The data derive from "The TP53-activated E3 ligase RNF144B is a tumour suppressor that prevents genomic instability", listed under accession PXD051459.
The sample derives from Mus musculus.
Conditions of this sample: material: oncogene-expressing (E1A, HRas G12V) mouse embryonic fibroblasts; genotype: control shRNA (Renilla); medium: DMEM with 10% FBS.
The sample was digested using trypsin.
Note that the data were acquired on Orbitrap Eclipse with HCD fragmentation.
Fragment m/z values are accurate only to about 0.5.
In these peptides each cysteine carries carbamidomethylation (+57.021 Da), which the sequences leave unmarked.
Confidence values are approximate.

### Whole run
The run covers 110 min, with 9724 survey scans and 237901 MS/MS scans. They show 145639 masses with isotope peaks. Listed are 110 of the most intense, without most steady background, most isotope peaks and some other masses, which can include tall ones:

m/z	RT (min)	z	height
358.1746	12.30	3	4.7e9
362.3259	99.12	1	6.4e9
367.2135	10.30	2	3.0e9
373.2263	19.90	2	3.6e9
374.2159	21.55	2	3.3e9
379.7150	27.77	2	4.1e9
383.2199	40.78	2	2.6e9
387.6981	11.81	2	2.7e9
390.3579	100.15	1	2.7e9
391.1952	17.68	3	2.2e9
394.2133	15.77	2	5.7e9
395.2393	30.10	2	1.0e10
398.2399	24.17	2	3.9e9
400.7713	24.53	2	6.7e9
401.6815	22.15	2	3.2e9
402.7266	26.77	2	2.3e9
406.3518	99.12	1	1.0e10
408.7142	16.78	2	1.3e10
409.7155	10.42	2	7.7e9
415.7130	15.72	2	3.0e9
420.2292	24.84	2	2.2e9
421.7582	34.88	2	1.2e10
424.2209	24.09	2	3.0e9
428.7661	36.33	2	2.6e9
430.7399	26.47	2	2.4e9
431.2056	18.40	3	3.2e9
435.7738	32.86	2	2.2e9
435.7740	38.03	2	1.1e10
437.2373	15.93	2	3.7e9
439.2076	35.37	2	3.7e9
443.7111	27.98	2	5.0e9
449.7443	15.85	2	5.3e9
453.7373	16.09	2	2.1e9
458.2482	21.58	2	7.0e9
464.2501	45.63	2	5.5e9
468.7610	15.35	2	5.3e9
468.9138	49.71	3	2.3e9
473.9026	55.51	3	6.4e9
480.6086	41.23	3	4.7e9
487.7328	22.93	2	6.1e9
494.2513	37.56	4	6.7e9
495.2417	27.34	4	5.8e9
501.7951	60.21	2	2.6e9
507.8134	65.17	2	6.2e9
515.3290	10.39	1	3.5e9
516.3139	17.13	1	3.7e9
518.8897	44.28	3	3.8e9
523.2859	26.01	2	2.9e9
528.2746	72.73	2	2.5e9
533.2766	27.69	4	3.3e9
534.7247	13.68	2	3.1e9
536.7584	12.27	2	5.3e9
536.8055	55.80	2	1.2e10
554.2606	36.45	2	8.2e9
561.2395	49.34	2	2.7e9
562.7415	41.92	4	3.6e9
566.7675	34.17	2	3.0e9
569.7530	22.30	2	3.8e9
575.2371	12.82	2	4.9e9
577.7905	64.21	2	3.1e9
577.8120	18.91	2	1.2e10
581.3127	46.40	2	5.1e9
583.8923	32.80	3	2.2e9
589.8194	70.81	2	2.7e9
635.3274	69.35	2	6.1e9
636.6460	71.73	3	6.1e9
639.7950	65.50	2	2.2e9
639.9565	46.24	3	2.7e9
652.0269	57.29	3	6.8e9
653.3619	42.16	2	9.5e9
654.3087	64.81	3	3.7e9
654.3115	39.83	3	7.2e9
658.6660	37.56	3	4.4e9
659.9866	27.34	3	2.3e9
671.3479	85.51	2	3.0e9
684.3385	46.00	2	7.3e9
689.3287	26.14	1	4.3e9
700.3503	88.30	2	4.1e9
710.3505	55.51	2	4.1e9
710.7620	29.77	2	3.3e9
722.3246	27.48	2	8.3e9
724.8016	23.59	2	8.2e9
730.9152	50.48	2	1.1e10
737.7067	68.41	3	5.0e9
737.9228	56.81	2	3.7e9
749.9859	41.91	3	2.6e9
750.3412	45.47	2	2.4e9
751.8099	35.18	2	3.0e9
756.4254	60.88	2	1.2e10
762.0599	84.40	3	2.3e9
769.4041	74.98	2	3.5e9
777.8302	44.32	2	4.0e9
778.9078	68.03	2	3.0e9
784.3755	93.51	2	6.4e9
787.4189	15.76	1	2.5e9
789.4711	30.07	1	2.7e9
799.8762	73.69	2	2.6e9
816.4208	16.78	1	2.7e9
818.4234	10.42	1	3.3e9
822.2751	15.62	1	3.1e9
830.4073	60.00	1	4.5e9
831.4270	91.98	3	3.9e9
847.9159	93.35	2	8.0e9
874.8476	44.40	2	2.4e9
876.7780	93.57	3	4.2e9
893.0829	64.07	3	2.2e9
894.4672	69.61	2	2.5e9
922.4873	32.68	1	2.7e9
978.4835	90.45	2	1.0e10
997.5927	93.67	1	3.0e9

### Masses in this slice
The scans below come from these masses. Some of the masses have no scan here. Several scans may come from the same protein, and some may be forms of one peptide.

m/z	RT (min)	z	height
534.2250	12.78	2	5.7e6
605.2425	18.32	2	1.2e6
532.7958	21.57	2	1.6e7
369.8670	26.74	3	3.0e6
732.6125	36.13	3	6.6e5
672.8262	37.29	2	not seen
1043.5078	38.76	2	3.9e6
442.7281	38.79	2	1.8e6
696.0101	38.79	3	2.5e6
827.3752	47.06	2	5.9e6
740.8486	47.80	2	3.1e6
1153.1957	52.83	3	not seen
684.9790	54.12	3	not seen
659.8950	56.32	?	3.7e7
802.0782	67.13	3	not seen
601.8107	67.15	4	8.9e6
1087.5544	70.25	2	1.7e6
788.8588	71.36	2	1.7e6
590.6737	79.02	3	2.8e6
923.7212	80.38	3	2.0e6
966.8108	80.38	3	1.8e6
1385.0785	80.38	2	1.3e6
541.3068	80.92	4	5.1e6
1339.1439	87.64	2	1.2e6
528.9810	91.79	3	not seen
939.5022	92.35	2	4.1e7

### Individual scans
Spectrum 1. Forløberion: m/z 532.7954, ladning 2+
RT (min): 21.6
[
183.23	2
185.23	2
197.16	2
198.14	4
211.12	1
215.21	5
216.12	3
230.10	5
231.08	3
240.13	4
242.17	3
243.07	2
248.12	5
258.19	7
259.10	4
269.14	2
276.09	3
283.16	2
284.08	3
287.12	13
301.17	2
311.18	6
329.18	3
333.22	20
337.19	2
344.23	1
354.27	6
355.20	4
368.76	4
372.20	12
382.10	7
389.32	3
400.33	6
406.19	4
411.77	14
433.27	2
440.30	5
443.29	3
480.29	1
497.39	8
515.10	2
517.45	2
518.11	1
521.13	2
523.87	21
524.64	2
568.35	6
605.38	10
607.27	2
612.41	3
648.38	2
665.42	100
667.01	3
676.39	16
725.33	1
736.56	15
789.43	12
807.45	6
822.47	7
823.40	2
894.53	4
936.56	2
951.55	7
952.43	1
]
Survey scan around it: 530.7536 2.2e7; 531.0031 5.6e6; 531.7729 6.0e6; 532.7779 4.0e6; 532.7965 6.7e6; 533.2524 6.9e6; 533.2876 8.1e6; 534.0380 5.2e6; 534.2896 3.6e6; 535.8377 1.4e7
Assignments:
a3 230.10
b3-H2O 240.13
b3 258.19
b4-H2O 311.18
b4 329.18
y7^2 333.22
y8^2 368.76
a5 372.20
b5 400.33
y4 440.30
precursor-H2O^2 523.87
y7-NH3 648.38
y7 665.42
y8 736.56
y9-H2O 789.43
y9 807.45
y10 894.53
y11 951.55
y11 iso1 952.43
Best match: LGSAAPAGPPAR
Confidence: 99%
Next best: none found
Source protein: Carnosine N-methyltransferase (Carnmt1, Q80UY1)

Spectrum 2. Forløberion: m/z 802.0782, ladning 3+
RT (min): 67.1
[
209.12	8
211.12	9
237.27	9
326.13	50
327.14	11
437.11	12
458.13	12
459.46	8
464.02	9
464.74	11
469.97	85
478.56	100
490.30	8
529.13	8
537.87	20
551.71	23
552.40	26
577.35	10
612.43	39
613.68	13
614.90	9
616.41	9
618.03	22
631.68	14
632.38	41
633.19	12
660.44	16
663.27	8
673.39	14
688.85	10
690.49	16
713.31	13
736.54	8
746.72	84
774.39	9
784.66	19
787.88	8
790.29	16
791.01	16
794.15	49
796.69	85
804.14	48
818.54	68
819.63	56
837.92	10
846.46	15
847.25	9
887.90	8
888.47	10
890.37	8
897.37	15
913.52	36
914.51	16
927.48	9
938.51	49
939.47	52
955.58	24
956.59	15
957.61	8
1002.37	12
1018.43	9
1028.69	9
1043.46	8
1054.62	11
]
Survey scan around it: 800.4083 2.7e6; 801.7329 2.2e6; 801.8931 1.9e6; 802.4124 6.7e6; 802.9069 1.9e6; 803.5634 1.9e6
Assignments:
b8^2 478.56
b4 490.30
b5 577.35
y5 612.43
b11^2 660.44
b6-NH3 673.39
b12^2 688.85
b6 690.49
b13^2 746.72
y14^2 794.15
b7 818.54
b15^2 846.46
y8 913.52
b8-NH3 938.51
b8 955.58
b8 iso1 956.59
b18^2 1002.37
y9 1028.69
Best match: RFSVSLQHFCGGDLSTPIQVR
Confidence: 99%
Next best: none found
Source protein: Copine-1 (Cpne1, Q8C166)

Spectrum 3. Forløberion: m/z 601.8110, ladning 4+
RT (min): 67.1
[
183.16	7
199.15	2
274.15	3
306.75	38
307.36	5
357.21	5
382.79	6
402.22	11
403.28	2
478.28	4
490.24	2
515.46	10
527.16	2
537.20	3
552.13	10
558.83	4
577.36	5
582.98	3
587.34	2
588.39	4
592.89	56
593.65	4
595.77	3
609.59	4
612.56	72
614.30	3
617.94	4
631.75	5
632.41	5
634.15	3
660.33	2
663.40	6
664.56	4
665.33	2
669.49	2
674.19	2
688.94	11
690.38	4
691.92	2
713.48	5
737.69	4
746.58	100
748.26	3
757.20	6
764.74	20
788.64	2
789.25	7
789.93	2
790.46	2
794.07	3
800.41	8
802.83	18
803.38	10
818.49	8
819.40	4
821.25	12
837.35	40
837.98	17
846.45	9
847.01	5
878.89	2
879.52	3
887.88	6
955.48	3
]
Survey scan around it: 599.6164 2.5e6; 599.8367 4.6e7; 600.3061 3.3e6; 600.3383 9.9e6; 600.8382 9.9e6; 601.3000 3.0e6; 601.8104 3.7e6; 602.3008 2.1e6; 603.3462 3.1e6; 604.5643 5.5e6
The same neutral mass as scan 2, in a different charge state and at about the same time. The peaks in common include that scan's b5, b6, b7, b8, b12^2, b13^2, b15^2 and y5.
Assignments:
y2 274.15
y5^2 306.75
y3 402.22
y3 iso1 403.28
b4 490.24
y4 515.46
b9^2 552.13
b5 577.36
y5 612.56
b12^2 688.94
b6 690.38
y6 713.48
b13^2 746.58
b14^2 802.83
b7 818.49
b7 iso1 819.40
b15-H2O^2 837.35
b15^2 846.45
b8 955.48
Best match: RFSVSLQHFCGGDLSTPIQVR
Confidence: 99%
Next best: none found
Source protein: Copine-1 (Cpne1, Q8C166)

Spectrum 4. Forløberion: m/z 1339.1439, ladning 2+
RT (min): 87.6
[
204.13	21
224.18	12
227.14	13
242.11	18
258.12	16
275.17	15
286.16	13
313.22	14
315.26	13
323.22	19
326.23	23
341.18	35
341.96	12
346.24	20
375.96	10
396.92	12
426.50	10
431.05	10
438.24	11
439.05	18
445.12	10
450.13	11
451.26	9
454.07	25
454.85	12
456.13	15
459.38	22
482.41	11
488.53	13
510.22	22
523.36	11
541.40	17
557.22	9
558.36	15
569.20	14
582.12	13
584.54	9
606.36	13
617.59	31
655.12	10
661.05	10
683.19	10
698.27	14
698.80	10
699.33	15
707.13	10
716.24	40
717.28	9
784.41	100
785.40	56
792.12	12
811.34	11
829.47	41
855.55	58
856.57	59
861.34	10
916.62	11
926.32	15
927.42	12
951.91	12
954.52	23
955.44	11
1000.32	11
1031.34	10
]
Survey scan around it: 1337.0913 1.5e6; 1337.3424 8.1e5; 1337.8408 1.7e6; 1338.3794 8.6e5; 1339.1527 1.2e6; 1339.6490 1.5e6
Assignments:
y2-NH3 258.12
y2 275.17
y3 346.24
b3 375.96
a4 445.12
y4 459.38
y5 558.36
b7-H2O 698.27
b7 716.24
b7 iso1 717.28
y7 784.41
y7 iso1 785.40
b8-H2O 811.34
b8 829.47
y8 855.55
y9 954.52
y9 iso1 955.44
y20^2 1031.34
Best match: MEDPGSVLSTACGTPGYVAPEVLAQK
Confidence: 90%
Next best: none found
Source protein: Calcium/calmodulin-dependent protein kinase type 1 (Camk1, Q91YS8)

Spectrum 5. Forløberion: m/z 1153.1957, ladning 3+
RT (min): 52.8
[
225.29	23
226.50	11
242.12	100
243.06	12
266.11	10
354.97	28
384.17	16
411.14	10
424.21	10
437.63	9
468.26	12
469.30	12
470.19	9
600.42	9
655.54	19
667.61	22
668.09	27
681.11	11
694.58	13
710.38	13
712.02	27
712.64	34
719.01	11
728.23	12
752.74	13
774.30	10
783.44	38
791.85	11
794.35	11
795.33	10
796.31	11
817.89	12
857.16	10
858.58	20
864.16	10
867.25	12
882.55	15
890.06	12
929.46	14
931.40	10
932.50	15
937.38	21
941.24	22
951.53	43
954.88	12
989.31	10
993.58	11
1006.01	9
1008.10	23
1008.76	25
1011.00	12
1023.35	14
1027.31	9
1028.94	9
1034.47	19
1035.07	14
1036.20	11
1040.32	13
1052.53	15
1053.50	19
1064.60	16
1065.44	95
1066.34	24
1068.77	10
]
Assignments:
b2 242.12
b6 600.42
y13^2 668.09
y5 712.64
y6 783.44
y8 951.53
y10 1065.44
y10 iso1 1066.34
Best match: LQLGTSQEGQGQTGSHGELLTPTAGGPAAGCCCR isolated at M+1
Confidence: 90%
Next best: none found
Source protein: Calcium/calmodulin-dependent protein kinase type 1 (Camk1, Q91YS8)

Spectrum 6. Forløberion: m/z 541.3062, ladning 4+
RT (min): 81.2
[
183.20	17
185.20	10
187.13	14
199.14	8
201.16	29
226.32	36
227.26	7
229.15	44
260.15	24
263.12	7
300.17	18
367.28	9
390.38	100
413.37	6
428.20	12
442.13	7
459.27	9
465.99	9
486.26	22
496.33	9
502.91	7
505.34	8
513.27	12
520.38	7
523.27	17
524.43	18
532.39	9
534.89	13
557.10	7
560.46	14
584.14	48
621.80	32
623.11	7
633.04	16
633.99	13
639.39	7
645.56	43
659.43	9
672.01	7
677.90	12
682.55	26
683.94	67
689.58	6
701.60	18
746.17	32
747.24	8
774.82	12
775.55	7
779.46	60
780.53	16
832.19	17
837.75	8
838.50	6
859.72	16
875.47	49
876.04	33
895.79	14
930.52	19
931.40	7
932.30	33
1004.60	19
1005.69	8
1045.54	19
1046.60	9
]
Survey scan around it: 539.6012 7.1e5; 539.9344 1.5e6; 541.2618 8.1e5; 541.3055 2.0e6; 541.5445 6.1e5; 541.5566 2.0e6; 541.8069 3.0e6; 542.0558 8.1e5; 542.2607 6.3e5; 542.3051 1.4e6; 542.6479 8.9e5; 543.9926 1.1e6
Assignments:
a2 201.16
b2 229.15
y2 260.15
b3 300.17
y7^2 390.38
b4 413.37
y4 486.26
y9^2 502.91
b9^2 523.27
y15^3 584.14
y16^3 621.80
y11^2 633.04
y17^3 645.56
y6 682.55
y12^2 701.60
y13^2 774.82
y7 779.46
y7 iso1 780.53
y14^2 832.19
y15^2 875.47
y16^2 932.30
y9 1004.60
y9 iso1 1005.69
b9 1045.54
b9 iso1 1046.60
Best match: LDALSNFHFIPKPPVPEIK
Confidence: 99%
Next best: none found
Source protein: U3 small nucleolar ribonucleoprotein protein MPP10 (Mphosph10, Q810V0)

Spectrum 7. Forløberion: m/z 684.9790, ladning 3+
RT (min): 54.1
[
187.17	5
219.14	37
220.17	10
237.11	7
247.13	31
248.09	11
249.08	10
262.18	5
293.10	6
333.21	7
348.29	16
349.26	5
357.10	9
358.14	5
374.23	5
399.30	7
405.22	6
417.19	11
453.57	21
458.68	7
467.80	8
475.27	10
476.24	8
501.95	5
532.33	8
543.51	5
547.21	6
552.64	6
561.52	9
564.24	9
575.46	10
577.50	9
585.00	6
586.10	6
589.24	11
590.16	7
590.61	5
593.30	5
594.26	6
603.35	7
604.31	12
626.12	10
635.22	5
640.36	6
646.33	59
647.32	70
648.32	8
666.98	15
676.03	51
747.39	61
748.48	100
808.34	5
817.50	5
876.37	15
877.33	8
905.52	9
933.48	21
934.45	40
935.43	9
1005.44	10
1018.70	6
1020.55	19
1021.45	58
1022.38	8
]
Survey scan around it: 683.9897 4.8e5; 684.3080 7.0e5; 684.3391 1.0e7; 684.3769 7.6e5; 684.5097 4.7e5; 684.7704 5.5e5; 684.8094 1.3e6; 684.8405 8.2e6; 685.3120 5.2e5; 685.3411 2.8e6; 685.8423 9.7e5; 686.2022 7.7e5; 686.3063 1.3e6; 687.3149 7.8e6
Assignments:
y2 262.18
y9^2 453.57
y6 640.36
y13^2 646.33
y8 808.34
y9 905.52
y10 1018.70
Best match: DCCVEPGSELPPAPPPSSR isolated at M+1
Confidence: 40%
Next best: none found
Source protein: Calcium/calmodulin-dependent protein kinase type 1 (Camk1, Q91YS8), if the peptide is right

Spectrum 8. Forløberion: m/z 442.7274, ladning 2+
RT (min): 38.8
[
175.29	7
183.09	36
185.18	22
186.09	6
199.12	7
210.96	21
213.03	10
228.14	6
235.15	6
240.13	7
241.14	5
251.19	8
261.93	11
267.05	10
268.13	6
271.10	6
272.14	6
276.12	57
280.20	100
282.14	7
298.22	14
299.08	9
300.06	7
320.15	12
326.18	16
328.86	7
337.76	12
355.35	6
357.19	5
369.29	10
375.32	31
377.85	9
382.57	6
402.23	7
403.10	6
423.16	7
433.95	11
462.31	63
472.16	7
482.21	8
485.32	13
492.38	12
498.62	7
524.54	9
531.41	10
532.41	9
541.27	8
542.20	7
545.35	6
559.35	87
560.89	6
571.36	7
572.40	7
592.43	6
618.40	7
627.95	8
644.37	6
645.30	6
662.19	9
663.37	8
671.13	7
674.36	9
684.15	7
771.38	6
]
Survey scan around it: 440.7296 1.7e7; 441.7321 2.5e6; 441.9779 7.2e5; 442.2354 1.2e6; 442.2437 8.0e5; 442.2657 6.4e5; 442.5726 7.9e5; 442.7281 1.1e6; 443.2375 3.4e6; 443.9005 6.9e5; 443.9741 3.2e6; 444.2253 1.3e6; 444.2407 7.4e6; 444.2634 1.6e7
Assignments:
y1 175.29
a2 183.09
y2 276.12
y5^2 280.20
a3 298.22
b3 326.18
y6^2 337.76
y3 375.32
b4 423.16
precursor-H2O^2 433.95
y4 462.31
a5 482.21
y5-H2O 541.27
y5 559.35
y6 674.36
Best match: (pyro)-QVDPSVTR
Confidence: 99%
Next best: none found
Source protein: Protein MEMO1 (Memo1, Q91VH6)

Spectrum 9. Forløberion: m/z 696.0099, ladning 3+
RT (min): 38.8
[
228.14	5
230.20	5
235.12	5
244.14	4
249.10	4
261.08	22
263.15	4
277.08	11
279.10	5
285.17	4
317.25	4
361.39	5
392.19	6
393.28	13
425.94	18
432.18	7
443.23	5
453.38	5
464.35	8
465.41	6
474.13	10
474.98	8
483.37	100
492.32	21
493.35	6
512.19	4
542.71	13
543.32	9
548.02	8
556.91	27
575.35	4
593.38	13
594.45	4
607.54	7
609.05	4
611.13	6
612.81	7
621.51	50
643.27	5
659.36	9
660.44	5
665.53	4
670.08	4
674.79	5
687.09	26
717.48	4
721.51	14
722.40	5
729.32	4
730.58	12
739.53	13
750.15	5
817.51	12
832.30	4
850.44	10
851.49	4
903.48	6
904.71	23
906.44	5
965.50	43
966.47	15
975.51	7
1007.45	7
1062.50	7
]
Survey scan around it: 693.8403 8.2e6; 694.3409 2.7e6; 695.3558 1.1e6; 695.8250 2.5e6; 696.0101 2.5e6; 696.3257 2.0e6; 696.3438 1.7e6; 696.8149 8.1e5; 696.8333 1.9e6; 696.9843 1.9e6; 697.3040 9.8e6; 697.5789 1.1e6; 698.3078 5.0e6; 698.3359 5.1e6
Assignments:
b3 230.20
y3 317.25
b7-H2O 593.38
y6 659.36
y6 iso1 660.44
b8-H2O 721.51
y7 730.58
b8 739.53
y8 817.51
y9 904.71
y10 975.51
y11 1062.50
Best match: ASAGPQVQPSTSASSANLDAAR
Confidence: 99%
Next best: none found
Source protein: Zinc finger protein 830 (Znf830, Q8R1N0)

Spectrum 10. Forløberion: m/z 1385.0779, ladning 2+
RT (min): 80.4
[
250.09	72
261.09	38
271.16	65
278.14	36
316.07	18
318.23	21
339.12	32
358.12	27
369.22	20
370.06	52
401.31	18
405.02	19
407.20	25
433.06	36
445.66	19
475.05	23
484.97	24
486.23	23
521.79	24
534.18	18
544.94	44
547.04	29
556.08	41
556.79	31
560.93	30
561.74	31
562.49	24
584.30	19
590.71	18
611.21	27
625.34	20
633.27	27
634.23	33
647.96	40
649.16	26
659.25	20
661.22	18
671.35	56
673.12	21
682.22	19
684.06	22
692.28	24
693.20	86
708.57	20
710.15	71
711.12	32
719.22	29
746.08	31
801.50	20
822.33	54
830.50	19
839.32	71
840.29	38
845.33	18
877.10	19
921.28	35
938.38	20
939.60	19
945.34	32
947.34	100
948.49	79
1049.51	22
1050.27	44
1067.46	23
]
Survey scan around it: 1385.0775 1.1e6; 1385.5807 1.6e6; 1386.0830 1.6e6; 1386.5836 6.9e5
Assignments:
a2 250.09
b2-NH3 261.09
y2 271.16
b2 278.14
y3 370.06
b3 407.20
y4 484.97
y5 556.08
y6 671.35
a6 682.22
b6-H2O 692.28
b6-NH3 693.20
b6 710.15
b6 iso1 711.12
y15^2 801.50
b7-NH3 822.33
b7 839.32
b7 iso1 840.29
b8-NH3 921.28
b8 938.38
y8 947.34
b9-H2O 1049.51
b9-NH3 1050.27
b9 1067.46
Best match: NYEDGMEVETTPTVAGQFEDADVDH
Confidence: 99%
Next best: none found
Source protein: Methylosome subunit pICln (Clns1a, Q61189)

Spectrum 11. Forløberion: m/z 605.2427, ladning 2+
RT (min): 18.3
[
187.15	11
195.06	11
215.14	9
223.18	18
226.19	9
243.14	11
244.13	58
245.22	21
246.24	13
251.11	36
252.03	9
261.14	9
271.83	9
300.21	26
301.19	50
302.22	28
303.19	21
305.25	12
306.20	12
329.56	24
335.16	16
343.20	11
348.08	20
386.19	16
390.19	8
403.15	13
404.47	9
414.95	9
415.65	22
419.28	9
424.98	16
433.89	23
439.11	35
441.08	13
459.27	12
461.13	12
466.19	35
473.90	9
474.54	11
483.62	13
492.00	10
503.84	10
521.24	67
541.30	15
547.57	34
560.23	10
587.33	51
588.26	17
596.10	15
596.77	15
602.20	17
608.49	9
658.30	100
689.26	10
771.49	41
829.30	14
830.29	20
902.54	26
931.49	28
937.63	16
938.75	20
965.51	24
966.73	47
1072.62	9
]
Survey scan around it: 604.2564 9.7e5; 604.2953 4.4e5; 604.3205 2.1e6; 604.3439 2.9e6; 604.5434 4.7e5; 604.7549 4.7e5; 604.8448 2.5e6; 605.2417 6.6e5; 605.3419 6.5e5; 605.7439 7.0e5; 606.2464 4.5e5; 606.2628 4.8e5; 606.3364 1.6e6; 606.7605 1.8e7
Assignments:
a2 251.11
b2-H2O 261.14
y2 335.16
y6^2 386.19
b3 439.11
y7^2 466.19
y4 521.24
y8^2 547.57
y5 658.30
b5 689.26
y6 771.49
y7 931.49
Best match: DYCIHGECR
Confidence: 99%
Next best: none found
Source protein: Proheparin-binding EGF-like growth factor (Hbegf, Q06186)

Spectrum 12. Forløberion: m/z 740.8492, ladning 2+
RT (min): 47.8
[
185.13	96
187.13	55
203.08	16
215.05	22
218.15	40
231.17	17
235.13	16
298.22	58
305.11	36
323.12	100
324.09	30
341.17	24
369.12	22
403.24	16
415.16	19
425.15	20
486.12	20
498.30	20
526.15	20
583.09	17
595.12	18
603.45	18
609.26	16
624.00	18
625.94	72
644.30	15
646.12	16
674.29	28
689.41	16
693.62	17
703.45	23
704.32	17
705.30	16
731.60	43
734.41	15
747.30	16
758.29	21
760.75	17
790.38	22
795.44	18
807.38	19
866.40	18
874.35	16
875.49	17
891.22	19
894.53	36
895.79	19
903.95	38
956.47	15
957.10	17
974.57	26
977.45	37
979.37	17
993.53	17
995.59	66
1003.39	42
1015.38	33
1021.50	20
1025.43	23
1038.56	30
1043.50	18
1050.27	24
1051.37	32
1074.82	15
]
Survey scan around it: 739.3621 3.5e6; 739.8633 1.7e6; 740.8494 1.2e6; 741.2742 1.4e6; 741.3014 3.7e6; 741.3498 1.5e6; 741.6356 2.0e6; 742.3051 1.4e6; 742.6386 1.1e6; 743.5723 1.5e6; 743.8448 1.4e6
Assignments:
b2 185.13
b3 298.22
y3-H2O 305.11
y3 323.12
a4 341.17
b4 369.12
y4 486.12
b6 603.45
b7 674.29
a8 703.45
precursor-H2O^2 731.60
y7 807.38
b9 894.53
b10 995.59
y9 1015.38
Best match: AIIAPHAGYTYCGS
Confidence: 99%
Next best: none found
Source protein: Protein MEMO1 (Memo1, Q91VH6)

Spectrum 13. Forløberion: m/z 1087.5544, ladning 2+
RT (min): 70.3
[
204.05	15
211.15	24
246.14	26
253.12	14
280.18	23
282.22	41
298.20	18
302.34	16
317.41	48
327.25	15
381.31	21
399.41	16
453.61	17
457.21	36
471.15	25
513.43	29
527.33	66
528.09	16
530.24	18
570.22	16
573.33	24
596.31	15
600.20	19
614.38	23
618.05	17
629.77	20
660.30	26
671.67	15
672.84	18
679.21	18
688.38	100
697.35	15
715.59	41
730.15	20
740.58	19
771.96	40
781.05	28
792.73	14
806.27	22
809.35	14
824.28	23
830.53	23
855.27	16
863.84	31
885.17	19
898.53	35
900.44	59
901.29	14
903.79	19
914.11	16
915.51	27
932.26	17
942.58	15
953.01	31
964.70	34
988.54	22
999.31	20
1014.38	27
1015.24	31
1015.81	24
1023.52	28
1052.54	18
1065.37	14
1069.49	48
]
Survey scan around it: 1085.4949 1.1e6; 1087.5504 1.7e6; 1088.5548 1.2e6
Assignments:
y2 246.14
y3 317.41
y5 527.33
y6-H2O 596.31
y6 614.38
a6 660.30
b6 688.38
y7-H2O 697.35
y7 715.59
y8 830.53
b8 900.44
b8 iso1 901.29
Best match: RVTFALPDDEAEDTSPLAVK
Confidence: 99%
Next best: none found
Source protein: U3 small nucleolar ribonucleoprotein protein MPP10 (Mphosph10, Q810V0)

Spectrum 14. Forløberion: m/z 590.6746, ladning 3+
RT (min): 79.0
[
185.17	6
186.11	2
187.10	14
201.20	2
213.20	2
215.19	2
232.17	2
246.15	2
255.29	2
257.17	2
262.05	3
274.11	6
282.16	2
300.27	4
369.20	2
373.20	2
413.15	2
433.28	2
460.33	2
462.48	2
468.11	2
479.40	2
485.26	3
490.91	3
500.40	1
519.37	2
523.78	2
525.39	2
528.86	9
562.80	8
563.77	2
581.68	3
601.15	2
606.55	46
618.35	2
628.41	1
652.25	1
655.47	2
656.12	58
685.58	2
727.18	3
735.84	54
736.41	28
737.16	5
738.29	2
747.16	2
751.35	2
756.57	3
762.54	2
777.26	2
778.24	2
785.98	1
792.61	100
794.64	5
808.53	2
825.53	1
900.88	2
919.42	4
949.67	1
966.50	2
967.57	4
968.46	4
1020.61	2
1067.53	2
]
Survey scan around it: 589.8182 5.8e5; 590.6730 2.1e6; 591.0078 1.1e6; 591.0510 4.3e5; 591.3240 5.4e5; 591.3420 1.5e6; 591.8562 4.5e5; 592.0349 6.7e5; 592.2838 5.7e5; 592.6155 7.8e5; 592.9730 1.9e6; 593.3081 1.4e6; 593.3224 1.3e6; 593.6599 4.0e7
Assignments:
b2 187.10
b3 300.27
y14^3 528.86
y10^2 562.80
y11^2 606.55
y12^2 656.12
y13^2 735.84
y14^2 792.61
y7-NH3 808.53
y9-NH3 1020.61
Best match: SVLCVSSLVGVLQRPR
Confidence: 99%
Next best: none found
Source protein: E3 ubiquitin-protein ligase listerin (Ltn1, Q6A009)

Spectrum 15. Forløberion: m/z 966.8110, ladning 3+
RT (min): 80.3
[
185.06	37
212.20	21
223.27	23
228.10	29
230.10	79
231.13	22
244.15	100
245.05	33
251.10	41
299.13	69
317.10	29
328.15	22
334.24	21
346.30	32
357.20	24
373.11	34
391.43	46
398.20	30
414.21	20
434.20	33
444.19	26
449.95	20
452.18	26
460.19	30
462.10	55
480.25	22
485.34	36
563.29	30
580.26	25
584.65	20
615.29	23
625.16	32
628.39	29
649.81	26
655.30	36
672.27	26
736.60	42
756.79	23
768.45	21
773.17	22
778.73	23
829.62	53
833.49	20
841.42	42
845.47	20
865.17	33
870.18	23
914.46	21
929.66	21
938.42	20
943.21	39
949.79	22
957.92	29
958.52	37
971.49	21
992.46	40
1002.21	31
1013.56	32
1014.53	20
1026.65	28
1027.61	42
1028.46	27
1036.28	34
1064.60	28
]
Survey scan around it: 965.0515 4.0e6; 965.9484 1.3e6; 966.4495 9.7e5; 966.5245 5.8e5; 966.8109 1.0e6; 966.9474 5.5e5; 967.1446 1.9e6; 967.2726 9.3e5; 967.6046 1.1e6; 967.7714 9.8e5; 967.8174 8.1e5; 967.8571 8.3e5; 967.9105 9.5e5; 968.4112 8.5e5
Assignments:
b3-H2O 212.20
b3 230.10
y2 244.15
b4-H2O 299.13
b4 317.10
y3 357.20
a5 452.18
b5 480.25
y4 485.34
a6 615.29
b12^2 655.30
a7 672.27
b13^2 736.60
y8 841.42
y25^3 914.46
y18^2 971.49
y19-H2O^2 1026.65
y10 1027.61
y10 iso1 1028.46
Best match: TGASYYGEQTLHYIATN(deam)GESAVVQLPK
Confidence: 95%
Next best: none found
Source protein: Eukaryotic translation initiation factor 2A (Eif2a, Q8BJW6)

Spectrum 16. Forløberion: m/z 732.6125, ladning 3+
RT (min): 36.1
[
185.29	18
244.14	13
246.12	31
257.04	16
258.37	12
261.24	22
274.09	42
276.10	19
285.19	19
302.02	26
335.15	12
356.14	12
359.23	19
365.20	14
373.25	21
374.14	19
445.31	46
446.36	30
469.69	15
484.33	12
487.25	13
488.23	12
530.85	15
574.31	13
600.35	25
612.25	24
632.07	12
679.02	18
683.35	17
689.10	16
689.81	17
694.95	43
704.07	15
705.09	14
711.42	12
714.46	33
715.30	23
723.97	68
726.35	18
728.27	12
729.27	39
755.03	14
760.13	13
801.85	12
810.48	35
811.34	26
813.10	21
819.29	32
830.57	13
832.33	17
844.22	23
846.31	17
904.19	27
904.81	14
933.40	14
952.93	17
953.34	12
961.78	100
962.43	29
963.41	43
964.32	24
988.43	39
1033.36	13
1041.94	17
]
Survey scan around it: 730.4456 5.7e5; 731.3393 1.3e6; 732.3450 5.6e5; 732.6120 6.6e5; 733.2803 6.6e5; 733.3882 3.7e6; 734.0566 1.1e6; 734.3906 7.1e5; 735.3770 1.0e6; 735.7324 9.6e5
Assignments:
a2 246.12
b2 274.09
y2 335.15
y5 600.35
y18^3 694.95
y6-H2O 711.42
y6 729.27
y14^2 819.29
y7 844.22
y17^2 961.78
b8 962.43
y9 988.43
y18^2 1041.94
Best match: LCN(deam)GIQDCMDGSDEGAHCR
Confidence: 95%
Next best: none found
Source protein: Prolow-density lipoprotein receptor-related protein 1 (Lrp1, Q91ZX7)

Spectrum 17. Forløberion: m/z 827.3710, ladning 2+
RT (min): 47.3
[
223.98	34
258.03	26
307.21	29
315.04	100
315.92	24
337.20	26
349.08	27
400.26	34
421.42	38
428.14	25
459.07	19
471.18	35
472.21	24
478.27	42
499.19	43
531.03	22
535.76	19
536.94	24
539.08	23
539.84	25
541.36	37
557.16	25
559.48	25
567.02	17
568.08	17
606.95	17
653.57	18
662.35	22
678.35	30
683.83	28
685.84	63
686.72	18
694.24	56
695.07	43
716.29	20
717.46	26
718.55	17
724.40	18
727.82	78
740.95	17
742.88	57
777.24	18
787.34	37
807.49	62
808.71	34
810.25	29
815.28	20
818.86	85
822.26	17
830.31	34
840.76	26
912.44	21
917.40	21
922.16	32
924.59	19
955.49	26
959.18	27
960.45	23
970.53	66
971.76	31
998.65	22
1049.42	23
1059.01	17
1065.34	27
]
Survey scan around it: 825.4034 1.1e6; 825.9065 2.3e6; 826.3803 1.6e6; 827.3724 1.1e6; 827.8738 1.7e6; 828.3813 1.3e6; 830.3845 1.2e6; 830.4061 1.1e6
Assignments:
y2 307.21
b3 315.04
y3 421.42
b4 428.14
y4 478.27
b5 499.19
y6 694.24
y7 807.49
precursor-H2O^2 818.86
b9 960.45
y8 970.53
Best match: GPCLAGQYLSEGNCK
Confidence: 99%
Next best: none found
Source protein: Tumor necrosis factor receptor superfamily member 10B (Tnfrsf10b, Q9QZM4)

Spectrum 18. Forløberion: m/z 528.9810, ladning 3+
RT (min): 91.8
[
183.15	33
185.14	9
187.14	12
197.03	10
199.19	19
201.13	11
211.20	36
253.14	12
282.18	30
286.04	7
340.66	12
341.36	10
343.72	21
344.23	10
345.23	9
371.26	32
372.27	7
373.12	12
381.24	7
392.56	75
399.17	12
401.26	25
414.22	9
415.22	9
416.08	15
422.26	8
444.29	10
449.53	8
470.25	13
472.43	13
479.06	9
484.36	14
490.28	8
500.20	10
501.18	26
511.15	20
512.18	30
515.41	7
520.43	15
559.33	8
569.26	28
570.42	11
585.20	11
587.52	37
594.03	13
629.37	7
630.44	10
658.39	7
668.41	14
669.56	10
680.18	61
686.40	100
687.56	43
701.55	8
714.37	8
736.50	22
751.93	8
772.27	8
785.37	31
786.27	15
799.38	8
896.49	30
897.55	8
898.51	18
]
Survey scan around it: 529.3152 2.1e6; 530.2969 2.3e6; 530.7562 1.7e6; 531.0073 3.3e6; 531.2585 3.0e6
Assignments:
a2 199.19
b3 341.36
b4-H2O 470.25
y9^2 501.18
b5 585.20
a6 658.39
b6-H2O or b12-H2O^2 668.41
y12^2 680.18
b6 686.40
y13^2 736.50
b7 799.38
b8 898.51
Best match: LLNFPTIVERGLGR
Confidence: 95%
Next best: none found
Source protein: ATPase GET3 (Get3, O54984)

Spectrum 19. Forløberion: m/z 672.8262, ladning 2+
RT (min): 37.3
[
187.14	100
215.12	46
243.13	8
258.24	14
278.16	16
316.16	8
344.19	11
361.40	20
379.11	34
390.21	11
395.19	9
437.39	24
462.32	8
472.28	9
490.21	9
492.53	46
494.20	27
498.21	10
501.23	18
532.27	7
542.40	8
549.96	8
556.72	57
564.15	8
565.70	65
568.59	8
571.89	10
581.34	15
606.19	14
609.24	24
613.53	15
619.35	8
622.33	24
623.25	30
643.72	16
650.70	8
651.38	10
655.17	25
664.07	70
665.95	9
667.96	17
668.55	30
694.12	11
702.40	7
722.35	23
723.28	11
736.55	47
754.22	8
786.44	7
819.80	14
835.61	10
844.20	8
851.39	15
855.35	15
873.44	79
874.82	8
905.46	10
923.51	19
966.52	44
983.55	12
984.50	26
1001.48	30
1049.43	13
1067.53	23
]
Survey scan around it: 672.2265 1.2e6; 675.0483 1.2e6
Assignments:
a2 187.14
b2 215.12
y2 278.16
a3 316.16
b3 344.19
y3 379.11
y7^2 437.39
b4 472.28
y4 494.20
y8^2 501.23
y9^2 565.70
y5-NH3 606.19
b5 609.24
y10^2 622.33
y5 623.25
precursor-H2O^2 664.07
b6 722.35
b6 iso1 723.28
b7 851.39
y7-H2O 855.35
y7 873.44
b8 966.52
y8 1001.48
b9-H2O 1049.43
b9 1067.53
Best match: TLEQHLEDTMK
Confidence: 99%
Next best: none found
Source protein: Ragulator complex protein LAMTOR5 (Lamtor5, Q9D1L9)

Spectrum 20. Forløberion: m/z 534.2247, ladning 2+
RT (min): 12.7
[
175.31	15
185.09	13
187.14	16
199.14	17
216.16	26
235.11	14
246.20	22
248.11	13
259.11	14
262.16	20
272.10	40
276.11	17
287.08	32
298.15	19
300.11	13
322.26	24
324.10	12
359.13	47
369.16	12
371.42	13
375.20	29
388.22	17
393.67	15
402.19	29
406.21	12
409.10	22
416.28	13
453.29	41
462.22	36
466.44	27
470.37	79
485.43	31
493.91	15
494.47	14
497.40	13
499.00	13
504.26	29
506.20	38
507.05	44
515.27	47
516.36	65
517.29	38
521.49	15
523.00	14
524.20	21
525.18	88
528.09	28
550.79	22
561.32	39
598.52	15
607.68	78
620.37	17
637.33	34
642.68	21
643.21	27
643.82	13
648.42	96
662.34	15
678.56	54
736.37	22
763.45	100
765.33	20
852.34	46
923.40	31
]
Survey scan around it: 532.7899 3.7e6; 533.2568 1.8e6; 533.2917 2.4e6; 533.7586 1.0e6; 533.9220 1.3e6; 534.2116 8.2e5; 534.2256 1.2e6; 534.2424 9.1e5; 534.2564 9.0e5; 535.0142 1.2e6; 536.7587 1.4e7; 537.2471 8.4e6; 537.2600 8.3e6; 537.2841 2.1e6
Assignments:
y2 262.16
b3-H2O 287.08
y3 375.20
b4-H2O 402.19
y8^2 462.22
y4 504.26
y9^2 506.20
b5 507.05
precursor-H2O^2 525.18
y5 561.32
y6 648.42
y7 763.45
y8 923.40
Best match: GSCDSGELSR
Confidence: 99%
Next best: none found
Source protein: Iron-responsive element-binding protein 2 (Ireb2, Q811J3)

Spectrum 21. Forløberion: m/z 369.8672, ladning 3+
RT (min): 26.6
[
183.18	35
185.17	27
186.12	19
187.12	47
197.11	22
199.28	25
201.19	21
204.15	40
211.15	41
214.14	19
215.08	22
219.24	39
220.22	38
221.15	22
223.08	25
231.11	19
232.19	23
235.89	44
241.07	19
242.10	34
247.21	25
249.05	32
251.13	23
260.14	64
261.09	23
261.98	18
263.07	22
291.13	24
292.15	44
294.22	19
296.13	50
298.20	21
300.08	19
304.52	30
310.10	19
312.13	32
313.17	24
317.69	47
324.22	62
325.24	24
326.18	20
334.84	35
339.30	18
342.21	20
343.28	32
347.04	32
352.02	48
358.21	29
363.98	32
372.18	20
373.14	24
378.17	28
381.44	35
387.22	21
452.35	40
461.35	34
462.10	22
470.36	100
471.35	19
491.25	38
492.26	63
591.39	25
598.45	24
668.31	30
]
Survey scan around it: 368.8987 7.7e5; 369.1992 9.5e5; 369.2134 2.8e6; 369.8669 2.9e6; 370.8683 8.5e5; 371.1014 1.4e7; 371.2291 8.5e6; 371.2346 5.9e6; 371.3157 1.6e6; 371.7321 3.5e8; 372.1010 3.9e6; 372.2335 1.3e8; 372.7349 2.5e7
Assignments:
b2 187.12
y4^2 235.89
y2 260.14
b3 347.04
precursor-H2O^3 363.98
y3 373.14
y6^2 381.44
y7^2 461.35
y4 470.36
y4 iso1 471.35
y5 598.45
Best match: DACYKPIIK
Confidence: 99%
Next best: none found
Source protein: Carnosine N-methyltransferase (Carnmt1, Q80UY1)

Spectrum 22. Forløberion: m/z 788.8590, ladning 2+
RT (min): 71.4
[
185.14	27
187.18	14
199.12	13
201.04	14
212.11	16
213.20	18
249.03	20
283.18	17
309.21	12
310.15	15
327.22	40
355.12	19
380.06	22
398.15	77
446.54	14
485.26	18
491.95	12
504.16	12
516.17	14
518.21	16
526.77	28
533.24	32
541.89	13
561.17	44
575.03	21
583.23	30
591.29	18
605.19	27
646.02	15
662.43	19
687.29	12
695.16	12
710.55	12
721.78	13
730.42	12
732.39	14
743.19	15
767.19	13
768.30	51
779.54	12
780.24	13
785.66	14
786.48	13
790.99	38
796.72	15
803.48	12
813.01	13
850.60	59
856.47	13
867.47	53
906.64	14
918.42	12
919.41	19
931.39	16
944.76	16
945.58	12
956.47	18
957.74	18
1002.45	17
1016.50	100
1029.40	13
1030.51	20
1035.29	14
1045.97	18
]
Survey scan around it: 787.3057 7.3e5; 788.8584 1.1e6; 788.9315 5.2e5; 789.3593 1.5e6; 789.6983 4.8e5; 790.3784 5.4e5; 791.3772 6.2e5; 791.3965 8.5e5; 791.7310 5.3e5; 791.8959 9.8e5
Assignments:
a2 185.14
b2 213.20
y2 249.03
b3-H2O 309.21
b3-NH3 310.15
b3 327.22
b4-H2O 380.06
b4 398.15
a5 533.24
b5 561.17
y5 662.43
b7-H2O 768.30
y7 919.41
y8 1016.50
Best match: DPNAYPQEHLYVM
Confidence: 99%
Next best: none found
Source protein: Methylosome subunit pICln (Clns1a, Q61189)

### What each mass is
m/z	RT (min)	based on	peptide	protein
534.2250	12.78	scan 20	GSCDSGELSR	Ireb2
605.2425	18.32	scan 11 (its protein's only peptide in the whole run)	DYCIHGECR	Hbegf (rests on one peptide)
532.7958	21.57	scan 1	LGSAAPAGPPAR	Carnmt1
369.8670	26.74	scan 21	DACYKPIIK	Carnmt1
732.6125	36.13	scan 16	LCN(deam)GIQDCMDGSDEGAHCR	Lrp1
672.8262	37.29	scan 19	TLEQHLEDTMK	Lamtor5
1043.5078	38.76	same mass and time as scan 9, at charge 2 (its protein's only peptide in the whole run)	ASAGPQVQPSTSASSANLDAAR	Znf830 (rests on one peptide)
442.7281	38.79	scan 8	(pyro)-QVDPSVTR	Memo1
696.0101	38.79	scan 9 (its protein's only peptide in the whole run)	ASAGPQVQPSTSASSANLDAAR	Znf830 (rests on one peptide)
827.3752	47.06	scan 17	GPCLAGQYLSEGNCK	Tnfrsf10b
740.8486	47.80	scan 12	AIIAPHAGYTYCGS	Memo1
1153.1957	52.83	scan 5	LQLGTSQEGQGQTGSHGELLTPTAGGPAAGCCCR isolated at M+1	Camk1
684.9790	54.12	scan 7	DCCVEPGSELPPAPPPSSR isolated at M+1 (only a guess)	Camk1, if the peptide is right
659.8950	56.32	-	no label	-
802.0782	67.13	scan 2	RFSVSLQHFCGGDLSTPIQVR	Cpne1
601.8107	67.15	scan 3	RFSVSLQHFCGGDLSTPIQVR	Cpne1
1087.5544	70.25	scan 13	RVTFALPDDEAEDTSPLAVK	Mphosph10
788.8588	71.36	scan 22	DPNAYPQEHLYVM	Clns1a
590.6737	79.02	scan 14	SVLCVSSLVGVLQRPR	Ltn1
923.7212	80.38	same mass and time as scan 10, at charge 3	NYEDGMEVETTPTVAGQFEDADVDH	Clns1a
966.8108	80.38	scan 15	TGASYYGEQTLHYIATN(deam)GESAVVQLPK	Eif2a
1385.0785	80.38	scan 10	NYEDGMEVETTPTVAGQFEDADVDH	Clns1a
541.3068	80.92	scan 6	LDALSNFHFIPKPPVPEIK	Mphosph10
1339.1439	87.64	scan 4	MEDPGSVLSTACGTPGYVAPEVLAQK	Camk1
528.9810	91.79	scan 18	LLNFPTIVERGLGR	Get3
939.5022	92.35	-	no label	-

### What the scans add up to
- Scans 1 and 21: 2 peptides of Carnosine N-methyltransferase (Carnmt1, Q80UY1). These scans cover residues 32-43 and 169-177 of its 400 residues.
- Scans 4 and 5: 2 peptides of Calcium/calmodulin-dependent protein kinase type 1 (Camk1, Q91YS8). These scans cover residues 168-193 and 319-352 of its 374 residues. Scan 7 may belong here too.
- Scans 6 and 13: 2 peptides of U3 small nucleolar ribonucleoprotein protein MPP10 (Mphosph10, Q810V0). These scans cover residues 332-351 and 508-526 of its 681 residues.
- Scans 8 and 12: 2 peptides of Protein MEMO1 (Memo1, Q91VH6). These scans cover residues 44-57 and 65-72 of its 297 residues.
- Scans 10 and 22: 2 peptides of Methylosome subunit pICln (Clns1a, Q61189). These scans cover residues 69-81 and 212-236 of its 236 residues.